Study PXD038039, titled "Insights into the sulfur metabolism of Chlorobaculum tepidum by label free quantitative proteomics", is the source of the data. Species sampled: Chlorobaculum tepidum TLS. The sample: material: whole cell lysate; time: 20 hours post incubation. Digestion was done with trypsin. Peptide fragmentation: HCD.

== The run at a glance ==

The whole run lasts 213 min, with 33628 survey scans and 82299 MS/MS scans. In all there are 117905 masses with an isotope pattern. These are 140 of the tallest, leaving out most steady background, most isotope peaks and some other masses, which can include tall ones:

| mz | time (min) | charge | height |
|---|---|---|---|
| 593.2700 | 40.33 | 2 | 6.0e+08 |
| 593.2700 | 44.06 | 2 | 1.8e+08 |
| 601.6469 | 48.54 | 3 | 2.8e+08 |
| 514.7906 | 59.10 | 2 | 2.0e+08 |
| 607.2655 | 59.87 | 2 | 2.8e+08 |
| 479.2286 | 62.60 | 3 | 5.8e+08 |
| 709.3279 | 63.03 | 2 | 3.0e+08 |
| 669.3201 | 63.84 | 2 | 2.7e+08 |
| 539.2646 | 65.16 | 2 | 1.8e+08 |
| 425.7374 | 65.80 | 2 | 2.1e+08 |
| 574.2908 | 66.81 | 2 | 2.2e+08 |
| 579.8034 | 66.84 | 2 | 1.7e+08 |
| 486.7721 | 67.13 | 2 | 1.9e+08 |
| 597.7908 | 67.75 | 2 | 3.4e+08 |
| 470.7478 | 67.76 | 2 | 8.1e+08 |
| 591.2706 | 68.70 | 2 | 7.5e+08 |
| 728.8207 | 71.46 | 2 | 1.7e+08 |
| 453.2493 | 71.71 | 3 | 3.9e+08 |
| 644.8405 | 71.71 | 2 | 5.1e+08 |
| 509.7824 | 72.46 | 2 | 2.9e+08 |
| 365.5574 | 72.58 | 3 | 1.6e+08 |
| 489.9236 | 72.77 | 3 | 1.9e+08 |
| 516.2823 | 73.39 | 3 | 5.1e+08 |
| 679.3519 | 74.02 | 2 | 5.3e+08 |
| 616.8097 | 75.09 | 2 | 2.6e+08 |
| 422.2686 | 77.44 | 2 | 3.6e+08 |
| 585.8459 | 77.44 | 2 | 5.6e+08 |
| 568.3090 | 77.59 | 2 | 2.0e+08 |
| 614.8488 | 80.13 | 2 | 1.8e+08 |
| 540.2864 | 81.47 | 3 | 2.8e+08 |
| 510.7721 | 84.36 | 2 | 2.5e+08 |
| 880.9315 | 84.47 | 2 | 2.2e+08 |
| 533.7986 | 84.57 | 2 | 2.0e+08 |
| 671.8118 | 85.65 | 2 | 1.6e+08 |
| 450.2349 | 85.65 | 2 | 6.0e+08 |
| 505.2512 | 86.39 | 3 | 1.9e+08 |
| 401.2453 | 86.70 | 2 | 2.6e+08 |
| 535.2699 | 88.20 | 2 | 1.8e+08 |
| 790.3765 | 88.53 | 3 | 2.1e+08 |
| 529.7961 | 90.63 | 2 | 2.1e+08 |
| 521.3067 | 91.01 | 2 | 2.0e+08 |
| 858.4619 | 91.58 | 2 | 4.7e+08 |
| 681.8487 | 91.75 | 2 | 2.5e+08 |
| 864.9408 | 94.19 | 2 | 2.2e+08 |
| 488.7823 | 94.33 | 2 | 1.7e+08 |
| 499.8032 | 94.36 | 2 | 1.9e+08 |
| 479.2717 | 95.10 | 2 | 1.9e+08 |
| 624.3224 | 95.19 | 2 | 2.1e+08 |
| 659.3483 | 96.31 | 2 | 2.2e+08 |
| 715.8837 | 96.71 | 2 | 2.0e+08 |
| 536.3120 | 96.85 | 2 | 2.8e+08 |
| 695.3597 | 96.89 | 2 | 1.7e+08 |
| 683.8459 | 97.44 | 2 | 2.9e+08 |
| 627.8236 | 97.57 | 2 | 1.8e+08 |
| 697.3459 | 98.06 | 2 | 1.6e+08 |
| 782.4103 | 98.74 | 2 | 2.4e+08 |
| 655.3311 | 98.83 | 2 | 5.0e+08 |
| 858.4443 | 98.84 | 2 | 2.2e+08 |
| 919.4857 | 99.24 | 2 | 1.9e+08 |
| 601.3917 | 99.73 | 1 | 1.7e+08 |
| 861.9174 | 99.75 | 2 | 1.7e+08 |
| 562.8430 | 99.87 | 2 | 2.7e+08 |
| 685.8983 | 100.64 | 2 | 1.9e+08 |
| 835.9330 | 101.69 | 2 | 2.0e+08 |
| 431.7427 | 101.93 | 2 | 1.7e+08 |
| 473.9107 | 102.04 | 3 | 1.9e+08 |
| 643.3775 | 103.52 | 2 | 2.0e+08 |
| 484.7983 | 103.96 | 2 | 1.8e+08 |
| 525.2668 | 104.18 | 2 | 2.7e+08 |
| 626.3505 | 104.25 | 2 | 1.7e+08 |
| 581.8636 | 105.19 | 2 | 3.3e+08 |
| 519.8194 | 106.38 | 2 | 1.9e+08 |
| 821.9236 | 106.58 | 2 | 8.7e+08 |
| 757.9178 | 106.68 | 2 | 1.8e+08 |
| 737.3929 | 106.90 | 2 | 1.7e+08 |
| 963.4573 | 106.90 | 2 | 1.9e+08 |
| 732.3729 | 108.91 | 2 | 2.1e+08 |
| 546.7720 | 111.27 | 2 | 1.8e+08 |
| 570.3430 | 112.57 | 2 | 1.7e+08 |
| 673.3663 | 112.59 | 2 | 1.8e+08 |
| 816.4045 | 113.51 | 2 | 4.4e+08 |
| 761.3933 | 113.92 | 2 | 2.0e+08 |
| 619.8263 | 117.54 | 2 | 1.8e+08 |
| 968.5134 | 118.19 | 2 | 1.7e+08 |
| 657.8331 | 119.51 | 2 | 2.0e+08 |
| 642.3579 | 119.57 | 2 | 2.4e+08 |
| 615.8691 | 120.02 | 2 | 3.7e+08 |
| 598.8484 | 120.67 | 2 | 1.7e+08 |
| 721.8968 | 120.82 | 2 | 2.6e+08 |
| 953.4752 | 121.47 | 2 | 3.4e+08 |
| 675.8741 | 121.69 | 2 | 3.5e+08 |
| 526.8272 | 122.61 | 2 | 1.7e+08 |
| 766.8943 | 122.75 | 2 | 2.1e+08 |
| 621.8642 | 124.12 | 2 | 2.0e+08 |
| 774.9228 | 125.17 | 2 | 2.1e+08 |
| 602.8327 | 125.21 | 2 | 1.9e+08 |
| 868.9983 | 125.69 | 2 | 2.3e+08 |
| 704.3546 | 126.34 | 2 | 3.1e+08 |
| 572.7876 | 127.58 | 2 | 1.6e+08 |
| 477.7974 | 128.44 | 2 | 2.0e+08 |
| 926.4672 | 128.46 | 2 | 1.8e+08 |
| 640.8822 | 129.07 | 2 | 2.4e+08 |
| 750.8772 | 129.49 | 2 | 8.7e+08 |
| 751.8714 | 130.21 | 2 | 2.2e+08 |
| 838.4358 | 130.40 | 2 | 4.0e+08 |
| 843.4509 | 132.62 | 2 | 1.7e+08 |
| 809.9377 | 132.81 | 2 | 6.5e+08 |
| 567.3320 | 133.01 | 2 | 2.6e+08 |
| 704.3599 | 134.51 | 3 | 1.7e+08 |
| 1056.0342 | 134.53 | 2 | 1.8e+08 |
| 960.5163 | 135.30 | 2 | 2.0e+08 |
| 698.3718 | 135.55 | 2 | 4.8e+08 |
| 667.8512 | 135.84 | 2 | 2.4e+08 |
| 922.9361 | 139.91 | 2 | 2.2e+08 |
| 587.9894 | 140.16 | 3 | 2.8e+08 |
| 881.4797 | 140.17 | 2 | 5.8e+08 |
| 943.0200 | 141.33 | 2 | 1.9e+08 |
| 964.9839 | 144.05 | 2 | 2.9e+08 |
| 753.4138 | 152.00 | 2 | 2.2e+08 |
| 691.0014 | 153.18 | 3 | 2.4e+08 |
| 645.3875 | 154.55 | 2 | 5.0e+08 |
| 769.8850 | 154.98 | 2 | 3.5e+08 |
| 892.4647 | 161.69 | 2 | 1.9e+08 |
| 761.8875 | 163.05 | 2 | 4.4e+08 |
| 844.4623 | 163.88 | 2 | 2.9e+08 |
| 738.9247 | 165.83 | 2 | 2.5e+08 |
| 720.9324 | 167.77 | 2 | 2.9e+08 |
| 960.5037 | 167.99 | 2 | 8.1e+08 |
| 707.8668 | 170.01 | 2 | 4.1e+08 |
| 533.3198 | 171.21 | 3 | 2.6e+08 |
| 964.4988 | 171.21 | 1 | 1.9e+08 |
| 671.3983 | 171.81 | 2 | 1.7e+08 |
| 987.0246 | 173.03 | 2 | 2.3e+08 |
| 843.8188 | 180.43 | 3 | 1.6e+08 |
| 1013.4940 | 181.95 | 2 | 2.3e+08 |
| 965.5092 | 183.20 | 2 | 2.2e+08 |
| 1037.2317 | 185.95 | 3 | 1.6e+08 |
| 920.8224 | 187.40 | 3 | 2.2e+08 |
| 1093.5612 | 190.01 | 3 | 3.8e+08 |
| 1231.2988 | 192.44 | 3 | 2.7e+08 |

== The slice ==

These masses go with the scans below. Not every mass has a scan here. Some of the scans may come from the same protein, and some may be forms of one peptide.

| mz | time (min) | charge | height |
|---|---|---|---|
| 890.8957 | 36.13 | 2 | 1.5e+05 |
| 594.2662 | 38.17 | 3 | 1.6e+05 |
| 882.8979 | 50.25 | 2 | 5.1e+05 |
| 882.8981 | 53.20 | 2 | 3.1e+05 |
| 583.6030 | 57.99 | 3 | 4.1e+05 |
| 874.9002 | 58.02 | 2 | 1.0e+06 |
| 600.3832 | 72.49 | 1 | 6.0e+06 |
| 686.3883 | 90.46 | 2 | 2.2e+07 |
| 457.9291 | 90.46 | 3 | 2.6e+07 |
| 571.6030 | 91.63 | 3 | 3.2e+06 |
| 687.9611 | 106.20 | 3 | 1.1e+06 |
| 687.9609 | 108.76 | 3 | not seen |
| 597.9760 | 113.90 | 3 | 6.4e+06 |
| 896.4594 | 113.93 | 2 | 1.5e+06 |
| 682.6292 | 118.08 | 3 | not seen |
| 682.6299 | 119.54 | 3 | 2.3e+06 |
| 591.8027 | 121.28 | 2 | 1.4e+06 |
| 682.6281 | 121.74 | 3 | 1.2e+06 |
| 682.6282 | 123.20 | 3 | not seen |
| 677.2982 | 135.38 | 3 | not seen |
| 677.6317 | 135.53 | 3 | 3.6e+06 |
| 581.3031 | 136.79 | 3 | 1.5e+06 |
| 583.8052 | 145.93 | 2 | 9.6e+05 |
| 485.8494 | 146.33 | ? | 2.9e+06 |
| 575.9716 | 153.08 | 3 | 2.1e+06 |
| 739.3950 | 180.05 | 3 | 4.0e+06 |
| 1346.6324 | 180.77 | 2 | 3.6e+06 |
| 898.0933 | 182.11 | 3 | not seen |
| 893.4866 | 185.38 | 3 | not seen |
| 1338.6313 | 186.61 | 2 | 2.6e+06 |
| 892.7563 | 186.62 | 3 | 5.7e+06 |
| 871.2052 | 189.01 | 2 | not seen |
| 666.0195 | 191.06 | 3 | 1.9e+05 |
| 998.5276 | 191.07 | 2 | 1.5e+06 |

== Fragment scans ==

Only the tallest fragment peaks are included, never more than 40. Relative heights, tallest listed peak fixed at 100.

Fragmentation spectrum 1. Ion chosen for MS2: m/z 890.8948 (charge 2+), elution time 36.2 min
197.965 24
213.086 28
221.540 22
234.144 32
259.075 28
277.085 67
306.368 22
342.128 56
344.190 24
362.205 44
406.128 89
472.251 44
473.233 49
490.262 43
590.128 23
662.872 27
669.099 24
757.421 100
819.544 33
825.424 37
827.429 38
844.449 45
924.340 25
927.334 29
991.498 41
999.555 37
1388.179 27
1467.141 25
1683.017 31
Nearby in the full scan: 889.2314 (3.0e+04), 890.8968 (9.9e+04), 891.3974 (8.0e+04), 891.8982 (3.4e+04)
First choice: M[Oxidation]EEAANQM[Oxidation]SPAVQQSK
Probability: 0.99
Protein: NADH-quinone oxidoreductase subunit C (ndhJ, Q8KEC1)
Fragment assignments:
ion	m/z
b2-CH4SO	213.086
y2	234.144
b2-H2O	259.075
b2	277.085
b3-CH4SO	342.128
y3-H2O	344.190
y3	362.205
b3	406.128
y4-H2O	472.251
y4-NH3	473.233
y4	490.262
y7	757.421
y8-NH3	827.429
y8	844.449
y9	991.498

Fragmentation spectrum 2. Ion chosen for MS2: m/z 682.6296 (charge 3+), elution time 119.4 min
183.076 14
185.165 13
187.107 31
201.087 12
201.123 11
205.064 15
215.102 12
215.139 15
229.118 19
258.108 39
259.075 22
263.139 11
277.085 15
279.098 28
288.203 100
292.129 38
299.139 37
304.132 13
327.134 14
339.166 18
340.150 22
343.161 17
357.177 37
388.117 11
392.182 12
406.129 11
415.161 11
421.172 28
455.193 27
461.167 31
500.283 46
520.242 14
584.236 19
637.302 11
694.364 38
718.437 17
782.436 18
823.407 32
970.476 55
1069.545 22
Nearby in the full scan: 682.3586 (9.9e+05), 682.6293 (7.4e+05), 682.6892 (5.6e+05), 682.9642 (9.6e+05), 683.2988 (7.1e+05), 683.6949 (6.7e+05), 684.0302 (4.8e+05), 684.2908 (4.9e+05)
First choice: EAYDMYGM[Oxidation]VFEGHPDLR
Probability: 0.90
Other contenders: EAYDM[Oxidation]YGMVFEGHPDLR, probability 0.05
The doubt is over which residue is modified.
Protein: NADH-quinone oxidoreductase subunit C (ndhJ, Q8KEC1)
Fragment assignments for the leading candidate:
ion	m/z
b2-H2O	183.076
b2	201.087
y2	288.203
internal GM[Oxidation]V	304.132
b4-H2O	461.167
y4	500.283
y11²⁺	637.302
y6	694.364
y7	823.407
y8	970.476
y9	1069.545

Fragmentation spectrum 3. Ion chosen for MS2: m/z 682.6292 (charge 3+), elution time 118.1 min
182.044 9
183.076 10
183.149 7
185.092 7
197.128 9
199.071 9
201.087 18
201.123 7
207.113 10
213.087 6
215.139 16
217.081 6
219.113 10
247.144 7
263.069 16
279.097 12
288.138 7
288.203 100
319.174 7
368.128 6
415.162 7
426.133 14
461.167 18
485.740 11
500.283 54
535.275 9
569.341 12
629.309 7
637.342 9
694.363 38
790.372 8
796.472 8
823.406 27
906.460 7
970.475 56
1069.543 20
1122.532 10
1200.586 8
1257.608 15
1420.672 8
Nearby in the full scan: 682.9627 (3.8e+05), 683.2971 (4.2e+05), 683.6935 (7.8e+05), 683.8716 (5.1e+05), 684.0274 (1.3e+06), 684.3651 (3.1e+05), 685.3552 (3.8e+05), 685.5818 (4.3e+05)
The same precursor as scan 2. A modification may sit on another residue here, which would move the fragments between the two sites. The peaks in common include that scan's b2, y2, y4, y6, y7, y8 and y9.
First choice: EAYDM[Oxidation]YGMVFEGHPDLR
Probability: 0.99
Protein: NADH-quinone oxidoreductase subunit C (ndhJ, Q8KEC1)
Fragment assignments:
ion	m/z
b2-H2O	183.076
internal PD-CO	185.092
b2	201.087
internal PD	213.087
internal VF	247.144
internal DM[Oxidation]	263.069
internal YD	279.097
internal GMV	288.138
y2	288.203
y5²⁺	319.174
internal M[Oxidation]YG	368.128
internal YDM[Oxidation]	426.133
b4-H2O	461.167
y8²⁺	485.740
y4	500.283
y9²⁺	535.275
y11²⁺	629.309
y5	637.342
y6	694.363
y7	823.406
y8	970.475
y9	1069.543
y10	1200.586
y11	1257.608
y12	1420.672

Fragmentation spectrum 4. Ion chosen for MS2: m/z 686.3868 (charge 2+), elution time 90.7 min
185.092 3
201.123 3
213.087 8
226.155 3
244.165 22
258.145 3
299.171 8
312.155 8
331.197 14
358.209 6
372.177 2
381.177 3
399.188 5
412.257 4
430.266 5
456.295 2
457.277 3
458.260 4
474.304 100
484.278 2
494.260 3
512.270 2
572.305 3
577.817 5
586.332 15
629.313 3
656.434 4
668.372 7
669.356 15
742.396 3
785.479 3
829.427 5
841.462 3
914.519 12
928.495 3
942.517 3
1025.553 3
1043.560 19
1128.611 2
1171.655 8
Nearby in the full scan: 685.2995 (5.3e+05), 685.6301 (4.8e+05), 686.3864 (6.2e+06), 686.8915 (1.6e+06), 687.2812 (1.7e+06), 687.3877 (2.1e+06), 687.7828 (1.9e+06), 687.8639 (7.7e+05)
First choice: SLKEEELIVSPK
Probability: 0.99
Protein: Helix-turn-helix type 11 domain-containing protein (CT1067, Q8KDI3)
Fragment assignments:
ion	m/z
b2	201.123
y2-H2O	226.155
y2	244.165
y3	331.197
internal EEL	372.177
y4-H2O	412.257
y4	430.266
b4	458.260
y10-NH3²⁺	577.817
y10²⁺	586.332
y6	656.434
y7	785.479
b7	829.427
y8	914.519
b8	942.517
y9-H2O	1025.553
y9	1043.560
b10	1128.611
y10	1171.655

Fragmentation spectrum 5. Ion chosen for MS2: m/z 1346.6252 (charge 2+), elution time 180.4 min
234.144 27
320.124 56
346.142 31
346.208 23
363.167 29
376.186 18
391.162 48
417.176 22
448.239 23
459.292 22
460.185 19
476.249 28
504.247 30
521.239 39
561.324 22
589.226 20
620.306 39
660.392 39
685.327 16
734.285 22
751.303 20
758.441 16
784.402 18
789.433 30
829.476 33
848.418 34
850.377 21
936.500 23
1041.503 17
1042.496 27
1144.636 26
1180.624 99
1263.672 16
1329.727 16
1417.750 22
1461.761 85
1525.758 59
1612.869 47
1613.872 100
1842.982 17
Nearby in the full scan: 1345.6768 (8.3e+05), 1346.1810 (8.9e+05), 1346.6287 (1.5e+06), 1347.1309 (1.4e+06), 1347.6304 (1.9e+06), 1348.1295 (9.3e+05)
First choice: FGDAISEFDANPTM[Oxidation]PFFEVLDVSK
Probability: 0.90
Protein: NADH-quinone oxidoreductase subunit C (ndhJ, Q8KEC1)
Fragment assignments:
ion	m/z
y2	234.144
b3	320.124
internal PTM[Oxidation]	346.142
a4	363.167
internal FEV	376.186
b4	391.162
y4	448.239
internal NPTM[Oxidation]	460.185
a5	476.249
b5	504.247
internal PFFE	521.239
y5	561.324
internal PFFEV	620.306
y6	660.392
y7	789.433
y8	936.500
y18-H2O²⁺	1042.496
y10	1180.624
y13-CH4SO	1461.761
y13	1525.758

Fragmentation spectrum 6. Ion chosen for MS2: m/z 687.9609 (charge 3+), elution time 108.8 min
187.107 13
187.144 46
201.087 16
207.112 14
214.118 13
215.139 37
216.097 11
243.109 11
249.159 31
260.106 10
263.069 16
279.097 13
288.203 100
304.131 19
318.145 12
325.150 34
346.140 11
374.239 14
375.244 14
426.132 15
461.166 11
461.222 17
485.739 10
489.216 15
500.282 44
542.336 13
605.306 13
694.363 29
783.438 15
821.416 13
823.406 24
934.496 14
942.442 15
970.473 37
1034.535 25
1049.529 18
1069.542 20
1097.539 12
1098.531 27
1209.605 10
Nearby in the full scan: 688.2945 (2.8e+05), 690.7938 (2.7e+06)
Compared with scan 2, the neutral mass is about 15.99 Da heavier. The peaks in common include scan 2's b2, y2, y4, y6, y7, y8 and y9.
First choice: EAYDM[Oxidation]YGM[Oxidation]VFEGHPDLR
Probability: 0.90
Protein: NADH-quinone oxidoreductase subunit C (ndhJ, Q8KEC1)
Fragment assignments:
ion	m/z
b2	201.087
y2	288.203
internal GM[Oxidation]V	304.131
b3-H2O	346.140
internal YDM[Oxidation]	426.132
b4-H2O	461.166
y8²⁺	485.739
y4	500.282
y6	694.363
y7	823.406
y8	970.473
y9	1069.542
y11-CH4SO	1209.605

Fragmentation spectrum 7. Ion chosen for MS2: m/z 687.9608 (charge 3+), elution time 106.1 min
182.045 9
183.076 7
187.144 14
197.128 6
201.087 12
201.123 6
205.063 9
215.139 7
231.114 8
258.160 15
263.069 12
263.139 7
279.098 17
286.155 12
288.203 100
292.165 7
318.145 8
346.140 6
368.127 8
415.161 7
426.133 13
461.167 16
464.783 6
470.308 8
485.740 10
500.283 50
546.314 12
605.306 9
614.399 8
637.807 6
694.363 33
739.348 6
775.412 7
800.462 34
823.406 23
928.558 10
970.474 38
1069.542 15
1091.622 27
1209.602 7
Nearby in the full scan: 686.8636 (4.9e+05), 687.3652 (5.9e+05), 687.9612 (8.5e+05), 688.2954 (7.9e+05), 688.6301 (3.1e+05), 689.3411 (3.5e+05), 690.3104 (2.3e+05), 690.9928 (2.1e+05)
Same precursor as scan 6, but 3 min earlier. Recurring here: scan 6's b2, y2, y4, y6, y7, y8, y8²⁺ and y9.
First choice: EAYDM[Oxidation]YGM[Oxidation]VFEGHPDLR
Probability: 0.90
Protein: NADH-quinone oxidoreductase subunit C (ndhJ, Q8KEC1)
Fragment assignments:
ion	m/z
b2-H2O	183.076
b2	201.087
internal GM[Oxidation]	205.063
internal DM[Oxidation]	263.069
internal YD	279.098
y2	288.203
b3-H2O	346.140
internal M[Oxidation]YG	368.127
internal YDM[Oxidation]	426.133
b4-H2O	461.167
y8²⁺	485.740
y4	500.283
y6	694.363
y7	823.406
y8	970.474
y9	1069.542
y11-CH4SO	1209.602

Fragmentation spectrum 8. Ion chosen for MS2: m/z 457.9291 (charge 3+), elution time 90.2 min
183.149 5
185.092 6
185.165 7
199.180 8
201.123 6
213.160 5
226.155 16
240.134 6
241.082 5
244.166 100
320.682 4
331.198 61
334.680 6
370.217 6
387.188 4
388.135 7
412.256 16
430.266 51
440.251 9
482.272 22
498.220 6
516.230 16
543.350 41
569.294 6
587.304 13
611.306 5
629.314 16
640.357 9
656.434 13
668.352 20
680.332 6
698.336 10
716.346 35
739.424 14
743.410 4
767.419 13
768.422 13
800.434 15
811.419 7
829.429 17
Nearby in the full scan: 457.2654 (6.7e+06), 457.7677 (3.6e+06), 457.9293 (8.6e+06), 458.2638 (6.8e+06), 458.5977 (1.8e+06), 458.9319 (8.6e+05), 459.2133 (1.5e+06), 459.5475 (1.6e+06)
The same neutral mass as scan 4, at another charge. The peaks in common include that scan's b2, b7, y2, y3, y4 and y6.
First choice: SLKEEELIVSPK
Probability: 0.99
Protein: Helix-turn-helix type 11 domain-containing protein (CT1067, Q8KDI3)
Fragment assignments:
ion	m/z
internal SP	185.092
internal IV-CO	185.165
b2	201.123
internal IV	213.160
y2-H2O	226.155
y2	244.166
y3	331.198
internal KEE	387.188
internal EEE	388.135
y4-H2O	412.256
y4	430.266
b4-H2O	440.251
internal KEEE	516.230
y5	543.350
b5-H2O	569.294
b5	587.304
y6	656.434
b6-H2O	698.336
b6	716.346
b7-H2O	811.419
b7	829.429

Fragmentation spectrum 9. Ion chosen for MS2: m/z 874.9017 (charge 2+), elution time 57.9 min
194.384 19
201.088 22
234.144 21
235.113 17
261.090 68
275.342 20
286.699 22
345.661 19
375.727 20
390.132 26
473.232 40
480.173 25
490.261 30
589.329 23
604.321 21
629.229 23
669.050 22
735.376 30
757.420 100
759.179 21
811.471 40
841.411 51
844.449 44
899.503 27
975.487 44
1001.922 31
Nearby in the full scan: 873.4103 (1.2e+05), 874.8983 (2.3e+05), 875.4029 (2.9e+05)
Relative to scan 1, the neutral mass is about 31.99 Da lighter. Shared peaks include that scan's y2, y4, y7 and y8.
First choice: MEEAANQMSPAVQQSK
Probability: 0.99
Protein: NADH-quinone oxidoreductase subunit C (ndhJ, Q8KEC1)
Fragment assignments:
ion	m/z
internal EA	201.088
y2	234.144
b2	261.090
b3	390.132
y4-NH3	473.232
y4	490.261
y5	589.329
y7	757.420
y8	844.449
y9	975.487

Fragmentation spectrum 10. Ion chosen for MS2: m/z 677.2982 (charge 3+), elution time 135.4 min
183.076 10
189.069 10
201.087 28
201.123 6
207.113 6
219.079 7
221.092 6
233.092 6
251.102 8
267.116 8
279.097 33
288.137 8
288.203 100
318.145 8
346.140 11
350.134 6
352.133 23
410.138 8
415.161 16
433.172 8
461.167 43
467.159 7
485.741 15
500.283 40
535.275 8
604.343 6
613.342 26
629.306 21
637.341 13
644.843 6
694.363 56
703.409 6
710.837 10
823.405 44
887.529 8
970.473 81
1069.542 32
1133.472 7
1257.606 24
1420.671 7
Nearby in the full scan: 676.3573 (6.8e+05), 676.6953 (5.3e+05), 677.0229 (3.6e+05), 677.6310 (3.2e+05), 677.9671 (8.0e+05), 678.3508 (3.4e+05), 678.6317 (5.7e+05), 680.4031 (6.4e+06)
Relative to scan 3, this peptide measures about 15.99 Da lighter. The peaks in common include scan 3's y7, y8, y8²⁺, y9, y9²⁺, y11, y11²⁺ and y12.
First choice: EAYDMYGMVFEGHPDLR
Probability: 0.99
Protein: NADH-quinone oxidoreductase subunit C (ndhJ, Q8KEC1)
Fragment assignments:
ion	m/z
b2-H2O	183.076
internal GM	189.069
b2	201.087
internal YG	221.092
internal YD-CO	251.102
internal YD	279.097
internal GMV	288.137
y2	288.203
b3-H2O	346.140
internal AYD	350.134
internal MYG	352.133
internal YDM	410.138
b4-H2O	461.167
internal DMYG	467.159
y8²⁺	485.741
y4	500.283
y9²⁺	535.275
y11²⁺	629.306
y5	637.341
y6	694.363
y12²⁺	710.837
y7	823.405
y8	970.473
y9	1069.542
y11	1257.606
y12	1420.671

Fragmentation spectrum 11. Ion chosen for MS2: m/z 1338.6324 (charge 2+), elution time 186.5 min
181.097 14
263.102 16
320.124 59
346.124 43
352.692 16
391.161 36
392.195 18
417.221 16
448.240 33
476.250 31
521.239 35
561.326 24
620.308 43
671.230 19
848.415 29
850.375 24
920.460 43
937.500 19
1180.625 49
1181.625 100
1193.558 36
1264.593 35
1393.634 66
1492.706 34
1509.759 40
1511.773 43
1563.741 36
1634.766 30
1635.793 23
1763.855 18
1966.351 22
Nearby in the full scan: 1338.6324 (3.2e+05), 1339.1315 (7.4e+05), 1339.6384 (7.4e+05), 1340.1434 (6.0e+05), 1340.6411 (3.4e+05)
Relative to scan 5, the neutral mass is about 15.99 Da lighter. Recurring here: that scan's b3, b4, y4, y5 and y10. Moved by the same mass: that scan's y13 to 1509.759.
First choice: FGDAISEFDANPTMPFFEVLDVSK
Probability: 0.90
Protein: NADH-quinone oxidoreductase subunit C (ndhJ, Q8KEC1)
Fragment assignments:
ion	m/z
b3	320.124
b4	391.161
internal PFF	392.195
y4	448.240
internal PFFE	521.239
y5	561.326
internal PFFEV	620.308
y10	1180.625
y13	1509.759

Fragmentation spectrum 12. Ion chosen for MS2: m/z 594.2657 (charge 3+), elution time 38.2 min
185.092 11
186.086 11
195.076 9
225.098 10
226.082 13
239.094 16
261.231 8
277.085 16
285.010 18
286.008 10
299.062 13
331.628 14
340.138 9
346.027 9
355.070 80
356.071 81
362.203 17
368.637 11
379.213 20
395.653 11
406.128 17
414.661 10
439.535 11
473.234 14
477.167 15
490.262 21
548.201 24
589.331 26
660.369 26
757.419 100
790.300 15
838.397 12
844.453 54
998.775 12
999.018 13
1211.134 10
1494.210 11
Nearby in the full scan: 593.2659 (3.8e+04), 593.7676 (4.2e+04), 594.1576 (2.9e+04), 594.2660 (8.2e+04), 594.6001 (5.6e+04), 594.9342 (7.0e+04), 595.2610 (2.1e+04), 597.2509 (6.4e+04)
The same neutral mass as scan 1, in a different charge state, but 2 min later. Shared peaks include scan 1's b2, b3, y3, y4, y7 and y8.
First choice: M[Oxidation]EEAANQM[Oxidation]SPAVQQSK
Probability: 0.99
Protein: NADH-quinone oxidoreductase subunit C (ndhJ, Q8KEC1)
Fragment assignments:
ion	m/z
internal SP	185.092
internal AN	186.086
b2	277.085
y3	362.203
y7²⁺	379.213
b3	406.128
y4-NH3	473.234
b4	477.167
y4	490.262
b5	548.201
y5	589.331
y6	660.369
y7	757.419
b7	790.300
y8	844.453

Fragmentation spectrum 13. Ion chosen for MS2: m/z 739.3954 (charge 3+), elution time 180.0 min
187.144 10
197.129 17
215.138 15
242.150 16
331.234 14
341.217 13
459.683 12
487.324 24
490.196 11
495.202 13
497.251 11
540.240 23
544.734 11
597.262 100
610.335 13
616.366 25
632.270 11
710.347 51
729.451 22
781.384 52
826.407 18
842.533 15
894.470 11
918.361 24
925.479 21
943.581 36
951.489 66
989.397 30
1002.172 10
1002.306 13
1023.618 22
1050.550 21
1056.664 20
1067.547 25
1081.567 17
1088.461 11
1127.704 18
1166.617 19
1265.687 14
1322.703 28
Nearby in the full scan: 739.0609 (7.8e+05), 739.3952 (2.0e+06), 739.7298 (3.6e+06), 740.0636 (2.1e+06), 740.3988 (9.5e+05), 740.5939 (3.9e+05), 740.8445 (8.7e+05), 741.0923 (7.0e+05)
First choice: GAIPVYHLSEVVGLALGYSDR
Probability: 0.90
Protein: Succinate/fumarate oxidoreductase, putative (CT2040, Q8KAW1)
Fragment assignments:
ion	m/z
internal PV	197.129
b3	242.150
internal VGLA	341.217
internal PVYH	497.251
y4	540.240
y5	597.262
internal PVYHL	610.335
y6	710.347
y7	781.384
y8	894.470
y9	951.489
y10	1050.550
b10	1067.547
b11	1166.617
b12	1265.687
b13	1322.703
Likely interfering peptide: AAAEM[Oxidation]AAGNDAVAITLLEGVLAK (3+, m/z 739.06): y3 331.234, y5 487.324, b5 490.196, y6 616.366, b7 632.270, y7 729.451, y8 842.533, b10 918.361, y9 943.581, b11 989.397, y10 1056.664, b12 1088.461, y11 1127.704

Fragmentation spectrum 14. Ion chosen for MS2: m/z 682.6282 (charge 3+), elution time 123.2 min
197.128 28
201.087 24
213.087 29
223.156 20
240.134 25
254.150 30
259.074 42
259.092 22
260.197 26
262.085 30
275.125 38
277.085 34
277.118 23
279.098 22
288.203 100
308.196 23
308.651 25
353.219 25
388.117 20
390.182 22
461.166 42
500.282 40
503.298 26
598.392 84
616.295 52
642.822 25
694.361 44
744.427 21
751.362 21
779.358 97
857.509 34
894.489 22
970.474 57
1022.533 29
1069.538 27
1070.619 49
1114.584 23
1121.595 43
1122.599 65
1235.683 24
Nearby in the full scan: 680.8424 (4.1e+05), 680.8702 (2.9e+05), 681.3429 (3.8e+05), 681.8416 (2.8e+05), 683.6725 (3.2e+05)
First choice: EAYDMYGM[Oxidation]VFEGHPDLR
Probability: 0.50
Other contenders: EAYDM[Oxidation]YGMVFEGHPDLR, probability 0.40
The doubt is over which residue is modified.
Protein: NADH-quinone oxidoreductase subunit C (ndhJ, Q8KEC1)
Fragment assignments for the leading candidate:
ion	m/z
b2	201.087
y2	288.203
b4-H2O	461.166
y4	500.282
y6	694.361
y8	970.474
y9	1069.538

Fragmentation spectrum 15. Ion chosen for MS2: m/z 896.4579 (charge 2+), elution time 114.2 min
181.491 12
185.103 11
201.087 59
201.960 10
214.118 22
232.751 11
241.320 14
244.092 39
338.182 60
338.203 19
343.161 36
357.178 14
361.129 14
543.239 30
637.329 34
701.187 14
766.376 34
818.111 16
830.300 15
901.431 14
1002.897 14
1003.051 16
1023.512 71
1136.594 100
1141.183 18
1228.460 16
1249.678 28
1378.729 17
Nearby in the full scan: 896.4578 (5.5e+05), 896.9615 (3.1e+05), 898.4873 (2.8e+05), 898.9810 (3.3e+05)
First choice: AEVNEILKEEGLEYR
Probability: 0.99
Protein: Succinate/fumarate oxidoreductase, putative (CT2040, Q8KAW1)
Fragment assignments:
ion	m/z
b2	201.087
internal VN	214.118
internal NE	244.092
y2	338.182
internal EVN	343.161
internal NEI	357.178
b5	543.239
y5	637.329
y6	766.376
y8	1023.512
y9	1136.594
y10	1249.678
y11	1378.729

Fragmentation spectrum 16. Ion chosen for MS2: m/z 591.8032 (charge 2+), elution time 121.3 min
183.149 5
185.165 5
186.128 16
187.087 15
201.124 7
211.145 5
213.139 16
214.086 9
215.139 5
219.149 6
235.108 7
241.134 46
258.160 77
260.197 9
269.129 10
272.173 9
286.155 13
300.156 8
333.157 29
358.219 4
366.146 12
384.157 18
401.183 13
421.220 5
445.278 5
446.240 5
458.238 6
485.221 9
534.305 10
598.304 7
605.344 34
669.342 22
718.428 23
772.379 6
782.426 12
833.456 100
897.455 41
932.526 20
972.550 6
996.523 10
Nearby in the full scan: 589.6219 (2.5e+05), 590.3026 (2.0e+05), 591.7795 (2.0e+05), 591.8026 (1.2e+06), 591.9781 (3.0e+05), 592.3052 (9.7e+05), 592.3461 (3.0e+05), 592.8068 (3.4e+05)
First choice: WVDIALYM[Oxidation]R
Probability: 0.99
Protein: NADH-quinone oxidoreductase subunit C (ndhJ, Q8KEC1)
Fragment assignments:
ion	m/z
a2	258.160
b2	286.155
internal DIA	300.156
b3	401.183
y3-CH4SO	421.220
y3	485.221
y4-CH4SO	534.305
y4	598.304
y5-CH4SO	605.344
y5	669.342
y6-CH4SO	718.428
y6	782.426
y7-CH4SO	833.456
y7	897.455
y8-CH4SO	932.526
y8	996.523

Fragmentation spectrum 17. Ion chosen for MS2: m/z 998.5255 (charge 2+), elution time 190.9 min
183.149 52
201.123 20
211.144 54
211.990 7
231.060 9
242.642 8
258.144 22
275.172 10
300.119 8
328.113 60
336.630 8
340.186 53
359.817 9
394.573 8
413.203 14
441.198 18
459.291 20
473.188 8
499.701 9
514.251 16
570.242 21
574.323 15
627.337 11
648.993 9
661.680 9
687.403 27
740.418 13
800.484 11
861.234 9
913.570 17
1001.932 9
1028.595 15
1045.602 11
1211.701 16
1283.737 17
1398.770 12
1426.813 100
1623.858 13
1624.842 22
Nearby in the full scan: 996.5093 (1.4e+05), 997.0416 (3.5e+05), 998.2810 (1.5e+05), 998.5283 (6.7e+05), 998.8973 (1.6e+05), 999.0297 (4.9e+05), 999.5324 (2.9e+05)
First choice: DDPLEPTSLDLLLDALGAK
Probability: 0.99
Protein: Succinate/fumarate oxidoreductase, putative (CT2040, Q8KAW1)
Fragment assignments:
ion	m/z
internal PL-CO	183.149
y2-NH3	201.123
internal PL	211.144
b2	231.060
y3-NH3	258.144
y3	275.172
a3	300.119
b3	328.113
internal PLE	340.186
a4	413.203
b4	441.198
y5	459.291
internal PTSLD	514.251
b5	570.242
y6	574.323
internal PTSLDL	627.337
y7	687.403
y8	800.484
y9	913.570
y10	1028.595
y12-NH3	1211.701
y14	1426.813

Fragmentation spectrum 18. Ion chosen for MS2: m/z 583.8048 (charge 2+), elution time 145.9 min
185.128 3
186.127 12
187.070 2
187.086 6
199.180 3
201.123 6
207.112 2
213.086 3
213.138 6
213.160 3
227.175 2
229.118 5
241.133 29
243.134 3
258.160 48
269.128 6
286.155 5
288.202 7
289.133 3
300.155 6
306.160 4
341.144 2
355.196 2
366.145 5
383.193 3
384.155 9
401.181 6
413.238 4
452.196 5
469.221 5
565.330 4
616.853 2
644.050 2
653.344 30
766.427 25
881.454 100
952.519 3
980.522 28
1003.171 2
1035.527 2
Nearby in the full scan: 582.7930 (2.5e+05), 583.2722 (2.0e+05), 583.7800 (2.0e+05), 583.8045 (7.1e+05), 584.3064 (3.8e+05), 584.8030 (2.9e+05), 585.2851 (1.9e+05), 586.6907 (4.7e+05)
Compared with scan 16, the neutral mass is about 16.00 Da lighter. Recurring here: that scan's b2 and b3. Shifted by that mass: scan 16's y3 to 469.221, y5 to 653.344, y6 to 766.427, y7 to 881.454, y8 to 980.522.
First choice: WVDIALYMR
Probability: 0.99
Protein: NADH-quinone oxidoreductase subunit C (ndhJ, Q8KEC1)
Fragment assignments:
ion	m/z
internal IA	185.128
internal DI-CO	201.123
internal DI	229.118
a2	258.160
b2	286.155
y2-NH3	289.133
internal DIA	300.155
y2	306.160
b3	401.181
internal DIAL	413.238
y3-NH3	452.196
y3	469.221
y5	653.344
y6	766.427
y7	881.454
y8	980.522

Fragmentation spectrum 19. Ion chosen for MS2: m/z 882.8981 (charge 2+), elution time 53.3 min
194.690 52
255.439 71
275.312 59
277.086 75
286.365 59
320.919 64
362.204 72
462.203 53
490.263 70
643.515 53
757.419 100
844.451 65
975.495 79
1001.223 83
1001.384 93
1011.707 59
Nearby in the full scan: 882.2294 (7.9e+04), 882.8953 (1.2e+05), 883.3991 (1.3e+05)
Compared with scan 1, this peptide measures about 15.99 Da lighter. The peaks in common include scan 1's b2, y3, y4, y7 and y8. Shifted by that mass: scan 1's y9 to 975.495.
First choice: M[Oxidation]EEAANQMSPAVQQSK
Probability: 0.90
Protein: NADH-quinone oxidoreductase subunit C (ndhJ, Q8KEC1)
Fragment assignments:
ion	m/z
b2	277.086
y3	362.204
y4	490.263
y7	757.419
y8	844.451
y9	975.495

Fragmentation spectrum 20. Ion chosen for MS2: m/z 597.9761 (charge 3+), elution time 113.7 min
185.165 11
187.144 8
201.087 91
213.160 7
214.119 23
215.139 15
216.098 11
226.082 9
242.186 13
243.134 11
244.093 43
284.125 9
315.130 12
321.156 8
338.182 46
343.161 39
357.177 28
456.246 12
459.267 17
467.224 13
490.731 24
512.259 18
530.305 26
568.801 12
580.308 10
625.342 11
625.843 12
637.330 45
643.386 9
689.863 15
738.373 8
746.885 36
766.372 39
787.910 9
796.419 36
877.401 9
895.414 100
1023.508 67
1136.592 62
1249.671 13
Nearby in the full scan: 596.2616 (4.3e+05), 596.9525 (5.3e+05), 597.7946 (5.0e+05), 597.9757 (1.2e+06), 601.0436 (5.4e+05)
The same neutral mass as scan 15, at another charge. The peaks in common include scan 15's b2, y2, y5, y6, y8, y9 and y10.
First choice: AEVNEILKEEGLEYR
Probability: 0.99
Protein: Succinate/fumarate oxidoreductase, putative (CT2040, Q8KAW1)
Fragment assignments:
ion	m/z
b2	201.087
internal VN	214.119
internal EI-CO	215.139
internal NE-CO	216.098
internal NE-H2O	226.082
internal LK	242.186
internal EI	243.134
internal NE	244.093
y2-NH3	321.156
y2	338.182
internal EVN	343.161
internal NEI	357.177
internal VNEI	456.246
y3	467.224
y8²⁺	512.259
y9²⁺	568.801
y4	580.308
y10²⁺	625.342
y10²⁺+i	625.843
y5	637.330
y11²⁺	689.863
y12-NH3²⁺	738.373
y12²⁺	746.885
y6	766.372
y13-NH3²⁺	787.910
y13²⁺	796.419
y7-H2O	877.401
y7	895.414
y8	1023.508
y9	1136.592
y10	1249.671

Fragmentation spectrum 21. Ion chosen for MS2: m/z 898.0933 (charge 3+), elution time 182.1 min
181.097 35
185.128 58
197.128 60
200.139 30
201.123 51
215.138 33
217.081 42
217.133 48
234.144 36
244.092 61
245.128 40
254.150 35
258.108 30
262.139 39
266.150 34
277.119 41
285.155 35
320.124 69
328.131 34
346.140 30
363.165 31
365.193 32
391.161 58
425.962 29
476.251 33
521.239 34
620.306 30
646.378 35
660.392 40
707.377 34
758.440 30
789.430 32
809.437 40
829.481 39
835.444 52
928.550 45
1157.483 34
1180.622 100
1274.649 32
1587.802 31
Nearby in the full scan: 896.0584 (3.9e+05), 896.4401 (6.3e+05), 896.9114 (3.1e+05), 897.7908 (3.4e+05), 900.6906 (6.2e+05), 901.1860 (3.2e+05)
Same neutral mass as scan 5, in a different charge state, but 2 min later. Shared peaks include scan 5's b3, b4, y2, y6, y7 and y10.
First choice: FGDAISEFDANPTM[Oxidation]PFFEVLDVSK
Probability: 0.90
Protein: NADH-quinone oxidoreductase subunit C (ndhJ, Q8KEC1)
Fragment assignments:
ion	m/z
y2	234.144
internal GDA	244.092
b3	320.124
internal PTM[Oxidation]-H2O	328.131
internal PTM[Oxidation]	346.140
a4	363.165
b4	391.161
internal PFFE	521.239
internal PFFEV	620.306
y6	660.392
y7	789.430
y10	1180.622

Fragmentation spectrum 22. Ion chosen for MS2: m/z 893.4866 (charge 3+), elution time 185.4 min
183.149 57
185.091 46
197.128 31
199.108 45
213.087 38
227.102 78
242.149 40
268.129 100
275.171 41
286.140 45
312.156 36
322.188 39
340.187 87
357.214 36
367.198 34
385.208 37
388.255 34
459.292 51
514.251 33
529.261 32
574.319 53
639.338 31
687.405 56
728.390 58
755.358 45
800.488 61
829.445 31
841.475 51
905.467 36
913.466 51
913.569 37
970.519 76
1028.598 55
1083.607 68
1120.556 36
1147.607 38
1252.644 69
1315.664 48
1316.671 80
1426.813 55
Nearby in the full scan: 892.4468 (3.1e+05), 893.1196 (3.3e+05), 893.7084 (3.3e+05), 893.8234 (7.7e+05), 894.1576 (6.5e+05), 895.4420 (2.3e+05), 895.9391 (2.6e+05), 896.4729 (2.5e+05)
Against scan 17, this peptide measures about 682.40 Da heavier. Recurring here: scan 17's y3, y5, y6, y7, y8, y9, y10 and y14. Shifted by that mass: that scan's b2 to 913.466 (b9 here), b5 to 1252.644 (b12 here).
First choice: PSTVLGKDDPLEPTSLDLLLDALGAK
Probability: 0.99
Protein: Succinate/fumarate oxidoreductase, putative (CT2040, Q8KAW1)
Fragment assignments:
ion	m/z
b2	185.091
internal PT	199.108
internal DP	213.087
internal EP	227.102
internal ALG	242.149
b3-H2O	268.129
y3	275.171
b3	286.140
internal PLE	340.187
a4	357.214
b4-H2O	367.198
b4	385.208
y4	388.255
y5	459.292
internal PTSLD	514.251
y6	574.319
y7	687.405
y8	800.488
b9	913.466
y9	913.569
y10	1028.598
b12	1252.644
y14	1426.813

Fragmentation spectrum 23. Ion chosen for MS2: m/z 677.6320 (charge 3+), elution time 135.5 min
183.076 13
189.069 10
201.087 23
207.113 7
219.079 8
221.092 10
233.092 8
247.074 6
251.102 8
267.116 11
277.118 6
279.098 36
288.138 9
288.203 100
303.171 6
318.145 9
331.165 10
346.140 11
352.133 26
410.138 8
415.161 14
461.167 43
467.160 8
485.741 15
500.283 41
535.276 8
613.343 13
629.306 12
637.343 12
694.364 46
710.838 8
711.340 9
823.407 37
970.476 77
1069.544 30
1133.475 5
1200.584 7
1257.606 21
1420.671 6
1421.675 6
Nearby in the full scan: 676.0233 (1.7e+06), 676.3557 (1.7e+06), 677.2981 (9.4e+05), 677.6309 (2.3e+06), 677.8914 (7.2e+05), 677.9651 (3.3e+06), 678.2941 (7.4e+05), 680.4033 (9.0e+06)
First choice: EAYDMYGMVFEGHPDLR as its M+1 isotope
Probability: 0.99
Protein: NADH-quinone oxidoreductase subunit C (ndhJ, Q8KEC1)
Fragment assignments:
ion	m/z
b2-H2O	183.076
internal GM	189.069
b2	201.087
internal DM-CO	219.079
internal YG	221.092
internal DM	247.074
internal YD-CO	251.102
internal FE	277.118
internal YD	279.098
internal GMV	288.138
y2	288.203
b3-H2O	346.140
internal MYG	352.133
internal YDM	410.138
b4-H2O	461.167
internal DMYG	467.160
y8²⁺	485.741
y4	500.283
y9²⁺	535.276
y11²⁺	629.306
y5	637.343
y6	694.364
y12²⁺	710.838
y12²⁺+i	711.340
y7	823.407
y8	970.476
y9	1069.544
y10	1200.584
y11	1257.606
y12	1420.671
y12+i	1421.675

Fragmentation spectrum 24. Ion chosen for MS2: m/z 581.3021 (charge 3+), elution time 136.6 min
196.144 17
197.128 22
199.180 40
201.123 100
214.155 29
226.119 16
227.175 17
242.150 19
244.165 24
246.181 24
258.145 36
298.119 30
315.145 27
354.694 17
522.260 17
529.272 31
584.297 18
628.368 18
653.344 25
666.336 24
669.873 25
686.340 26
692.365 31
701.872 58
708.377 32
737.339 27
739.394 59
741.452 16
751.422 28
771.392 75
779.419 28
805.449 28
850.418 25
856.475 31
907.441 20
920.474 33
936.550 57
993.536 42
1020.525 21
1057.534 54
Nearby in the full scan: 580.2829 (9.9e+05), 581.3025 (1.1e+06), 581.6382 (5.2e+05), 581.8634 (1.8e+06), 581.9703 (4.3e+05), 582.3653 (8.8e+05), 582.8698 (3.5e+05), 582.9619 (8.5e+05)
First choice: SLGLWQHDLGIEM[Oxidation]VK
Probability: 0.99
Protein: Succinate/fumarate oxidoreductase, putative (CT2040, Q8KAW1)
Fragment assignments:
ion	m/z
b2	201.123
y2	246.181
b3	258.145
y4	522.260
y9²⁺	529.272
y10-H2O²⁺	584.297
y6-CH4SO	628.368
b12-H2O²⁺	666.336
y11²⁺	686.340
y6	692.365
y13-CH4SO²⁺	739.394
y7-CH4SO	741.452
y13²⁺	771.392
y7	805.449
y8-CH4SO	856.475
y8	920.474
y9-CH4SO	993.536
y9	1057.534

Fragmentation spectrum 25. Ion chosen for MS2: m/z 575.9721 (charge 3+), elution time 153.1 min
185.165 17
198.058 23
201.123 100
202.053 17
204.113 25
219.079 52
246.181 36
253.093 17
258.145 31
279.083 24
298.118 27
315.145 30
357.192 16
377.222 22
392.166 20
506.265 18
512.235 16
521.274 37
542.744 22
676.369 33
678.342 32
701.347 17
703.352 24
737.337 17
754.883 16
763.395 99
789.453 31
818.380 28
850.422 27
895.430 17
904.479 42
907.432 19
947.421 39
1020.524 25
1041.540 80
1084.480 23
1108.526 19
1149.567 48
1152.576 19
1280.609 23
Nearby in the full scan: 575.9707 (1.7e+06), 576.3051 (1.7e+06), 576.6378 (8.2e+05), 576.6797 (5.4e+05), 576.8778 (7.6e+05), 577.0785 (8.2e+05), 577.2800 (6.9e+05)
Compared with scan 24, this peptide measures about 15.99 Da lighter. Shared peaks include that scan's b2, b3 and y2. Moved by the same mass: that scan's y4 to 506.265, y6 to 676.369, y7 to 789.453, y8 to 904.479, y9 to 1041.540.
First choice: SLGLWQHDLGIEMVK
Probability: 0.99
Protein: Succinate/fumarate oxidoreductase, putative (CT2040, Q8KAW1)
Fragment assignments:
ion	m/z
b2	201.123
y2	246.181
internal HD	253.093
b3	258.145
internal WQ	315.145
internal GLW	357.192
y3	377.222
y4	506.265
y9²⁺	521.274
y6	676.369
y11²⁺	678.342
y13-NH3²⁺	754.883
y13²⁺	763.395
y7	789.453
y8	904.479
y9	1041.540
y10-NH3	1152.576

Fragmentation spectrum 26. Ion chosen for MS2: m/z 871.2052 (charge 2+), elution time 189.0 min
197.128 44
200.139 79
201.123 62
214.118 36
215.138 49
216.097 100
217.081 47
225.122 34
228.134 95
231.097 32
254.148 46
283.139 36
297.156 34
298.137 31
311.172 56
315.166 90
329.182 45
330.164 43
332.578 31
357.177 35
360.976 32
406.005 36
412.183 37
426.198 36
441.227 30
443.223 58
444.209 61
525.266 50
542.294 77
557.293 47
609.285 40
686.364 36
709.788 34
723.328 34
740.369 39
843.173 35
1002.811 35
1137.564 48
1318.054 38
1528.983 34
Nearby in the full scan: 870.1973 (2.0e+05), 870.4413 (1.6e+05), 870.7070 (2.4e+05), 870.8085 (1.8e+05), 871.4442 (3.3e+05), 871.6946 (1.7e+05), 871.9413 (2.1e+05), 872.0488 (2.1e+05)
First choice: no reliable match

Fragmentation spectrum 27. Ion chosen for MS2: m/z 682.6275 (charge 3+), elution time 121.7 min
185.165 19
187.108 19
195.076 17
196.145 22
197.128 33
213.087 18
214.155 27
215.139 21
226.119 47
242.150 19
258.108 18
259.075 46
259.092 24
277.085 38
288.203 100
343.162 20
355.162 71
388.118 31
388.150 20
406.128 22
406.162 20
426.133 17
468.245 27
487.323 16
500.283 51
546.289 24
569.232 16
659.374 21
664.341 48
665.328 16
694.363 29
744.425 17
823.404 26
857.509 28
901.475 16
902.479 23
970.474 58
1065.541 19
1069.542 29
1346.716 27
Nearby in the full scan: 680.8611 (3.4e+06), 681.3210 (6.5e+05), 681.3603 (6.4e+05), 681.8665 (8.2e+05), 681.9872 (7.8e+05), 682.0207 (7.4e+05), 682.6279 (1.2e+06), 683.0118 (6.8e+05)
The same precursor as scan 3, but 4 min later. Shared peaks include scan 3's y2, y4, y6, y7, y8 and y9.
First choice: EAYDM[Oxidation]YGMVFEGHPDLR
Probability: 0.60
Other contenders: EAYDMYGM[Oxidation]VFEGHPDLR, probability 0.30
The doubt is over which residue is modified.
Protein: NADH-quinone oxidoreductase subunit C (ndhJ, Q8KEC1)
Fragment assignments for the leading candidate:
ion	m/z
y2	288.203
internal YDM[Oxidation]	426.133
y4	500.283
y6	694.363
y7	823.404
y8	970.474
y9	1069.542

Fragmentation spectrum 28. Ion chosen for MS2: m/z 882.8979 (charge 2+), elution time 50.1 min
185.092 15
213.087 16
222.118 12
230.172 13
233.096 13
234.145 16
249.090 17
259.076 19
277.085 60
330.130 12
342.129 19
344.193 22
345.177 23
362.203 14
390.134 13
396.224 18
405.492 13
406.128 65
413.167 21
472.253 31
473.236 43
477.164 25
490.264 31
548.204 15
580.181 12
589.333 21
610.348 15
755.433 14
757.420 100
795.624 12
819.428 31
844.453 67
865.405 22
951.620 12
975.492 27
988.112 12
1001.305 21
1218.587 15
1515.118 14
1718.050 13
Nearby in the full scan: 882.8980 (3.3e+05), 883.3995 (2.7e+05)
The same precursor as scan 19, but 3 min earlier. Shared peaks include that scan's b2, y3, y4, y7, y8 and y9.
First choice: M[Oxidation]EEAANQMSPAVQQSK
Probability: 0.99
Protein: NADH-quinone oxidoreductase subunit C (ndhJ, Q8KEC1)
Fragment assignments:
ion	m/z
internal SP	185.092
b2-CH4SO	213.087
y2	234.145
a2	249.090
b2-H2O	259.076
b2	277.085
internal EEA	330.130
b3-CH4SO	342.129
y3-H2O	344.193
y3-NH3	345.177
y3	362.203
internal PAVQ	396.224
b3	406.128
b4-CH4SO	413.167
y4-H2O	472.253
y4-NH3	473.236
b4	477.164
y4	490.264
b5	548.204
y5	589.333
y7	757.420
y8	844.453
y9	975.492

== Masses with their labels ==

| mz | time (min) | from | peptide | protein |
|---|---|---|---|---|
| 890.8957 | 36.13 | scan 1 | M[Oxidation]EEAANQM[Oxidation]SPAVQQSK | ndhJ |
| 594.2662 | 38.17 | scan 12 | M[Oxidation]EEAANQM[Oxidation]SPAVQQSK | ndhJ |
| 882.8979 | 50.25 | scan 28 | M[Oxidation]EEAANQMSPAVQQSK | ndhJ |
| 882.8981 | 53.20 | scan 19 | M[Oxidation]EEAANQMSPAVQQSK | ndhJ |
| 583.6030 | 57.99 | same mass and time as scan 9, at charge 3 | MEEAANQMSPAVQQSK | ndhJ |
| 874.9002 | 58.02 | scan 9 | MEEAANQMSPAVQQSK | ndhJ |
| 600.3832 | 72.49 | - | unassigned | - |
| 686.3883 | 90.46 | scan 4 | SLKEEELIVSPK | Helix-turn-helix type 11 domain-containing protein (Q8KDI3) |
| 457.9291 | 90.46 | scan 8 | SLKEEELIVSPK | Helix-turn-helix type 11 domain-containing protein (Q8KDI3) |
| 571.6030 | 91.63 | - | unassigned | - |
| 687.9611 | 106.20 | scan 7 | EAYDM[Oxidation]YGM[Oxidation]VFEGHPDLR | ndhJ |
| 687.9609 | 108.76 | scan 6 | EAYDM[Oxidation]YGM[Oxidation]VFEGHPDLR | ndhJ |
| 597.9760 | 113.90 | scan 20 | AEVNEILKEEGLEYR | Succinate/fumarate oxidoreductase, putative (Q8KAW1) |
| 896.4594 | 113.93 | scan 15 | AEVNEILKEEGLEYR | Succinate/fumarate oxidoreductase, putative (Q8KAW1) |
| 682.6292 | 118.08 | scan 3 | EAYDM[Oxidation]YGMVFEGHPDLR | ndhJ |
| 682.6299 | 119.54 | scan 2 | EAYDMYGM[Oxidation]VFEGHPDLR (site uncertain) | ndhJ |
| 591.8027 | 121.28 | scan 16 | WVDIALYM[Oxidation]R | ndhJ |
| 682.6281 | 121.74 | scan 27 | EAYDM[Oxidation]YGMVFEGHPDLR (site uncertain) | ndhJ |
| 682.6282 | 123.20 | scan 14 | EAYDMYGM[Oxidation]VFEGHPDLR (site uncertain) | ndhJ |
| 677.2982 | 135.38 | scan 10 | EAYDMYGMVFEGHPDLR | ndhJ |
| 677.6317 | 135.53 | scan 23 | EAYDMYGMVFEGHPDLR as its M+1 isotope | ndhJ |
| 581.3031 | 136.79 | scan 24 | SLGLWQHDLGIEM[Oxidation]VK | Succinate/fumarate oxidoreductase, putative (Q8KAW1) |
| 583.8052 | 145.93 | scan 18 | WVDIALYMR | ndhJ |
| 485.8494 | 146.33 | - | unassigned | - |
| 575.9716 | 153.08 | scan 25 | SLGLWQHDLGIEMVK | Succinate/fumarate oxidoreductase, putative (Q8KAW1) |
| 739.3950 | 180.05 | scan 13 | GAIPVYHLSEVVGLALGYSDR | Succinate/fumarate oxidoreductase, putative (Q8KAW1) |
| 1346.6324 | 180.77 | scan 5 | FGDAISEFDANPTM[Oxidation]PFFEVLDVSK | ndhJ |
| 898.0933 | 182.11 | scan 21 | FGDAISEFDANPTM[Oxidation]PFFEVLDVSK | ndhJ |
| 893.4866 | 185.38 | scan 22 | PSTVLGKDDPLEPTSLDLLLDALGAK | Succinate/fumarate oxidoreductase, putative (Q8KAW1) |
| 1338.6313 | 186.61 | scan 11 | FGDAISEFDANPTMPFFEVLDVSK | ndhJ |
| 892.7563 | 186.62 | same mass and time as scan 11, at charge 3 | FGDAISEFDANPTMPFFEVLDVSK | ndhJ |
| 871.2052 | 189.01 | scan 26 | unassigned | - |
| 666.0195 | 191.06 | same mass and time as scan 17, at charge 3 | DDPLEPTSLDLLLDALGAK | Succinate/fumarate oxidoreductase, putative (Q8KAW1) |
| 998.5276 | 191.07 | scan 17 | DDPLEPTSLDLLLDALGAK | Succinate/fumarate oxidoreductase, putative (Q8KAW1) |

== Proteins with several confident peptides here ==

- Scans 1, 2, 3, 5, 6, 7, 9, 10, 11, 12, 14, 16, 18, 19, 21, 23, 27 and 28: 4 peptides of NADH-quinone oxidoreductase subunit C (ndhJ, Q8KEC1). These scans cover residues 1-16, 26-58 and 127-143 of its 173 residues.
- Scans 13, 15, 17, 20, 22, 24 and 25: 5 peptides of Succinate/fumarate oxidoreductase, putative (CT2040, Q8KAW1). These scans cover residues 22-36, 100-114, 159-184 and 252-272 of its 283 residues.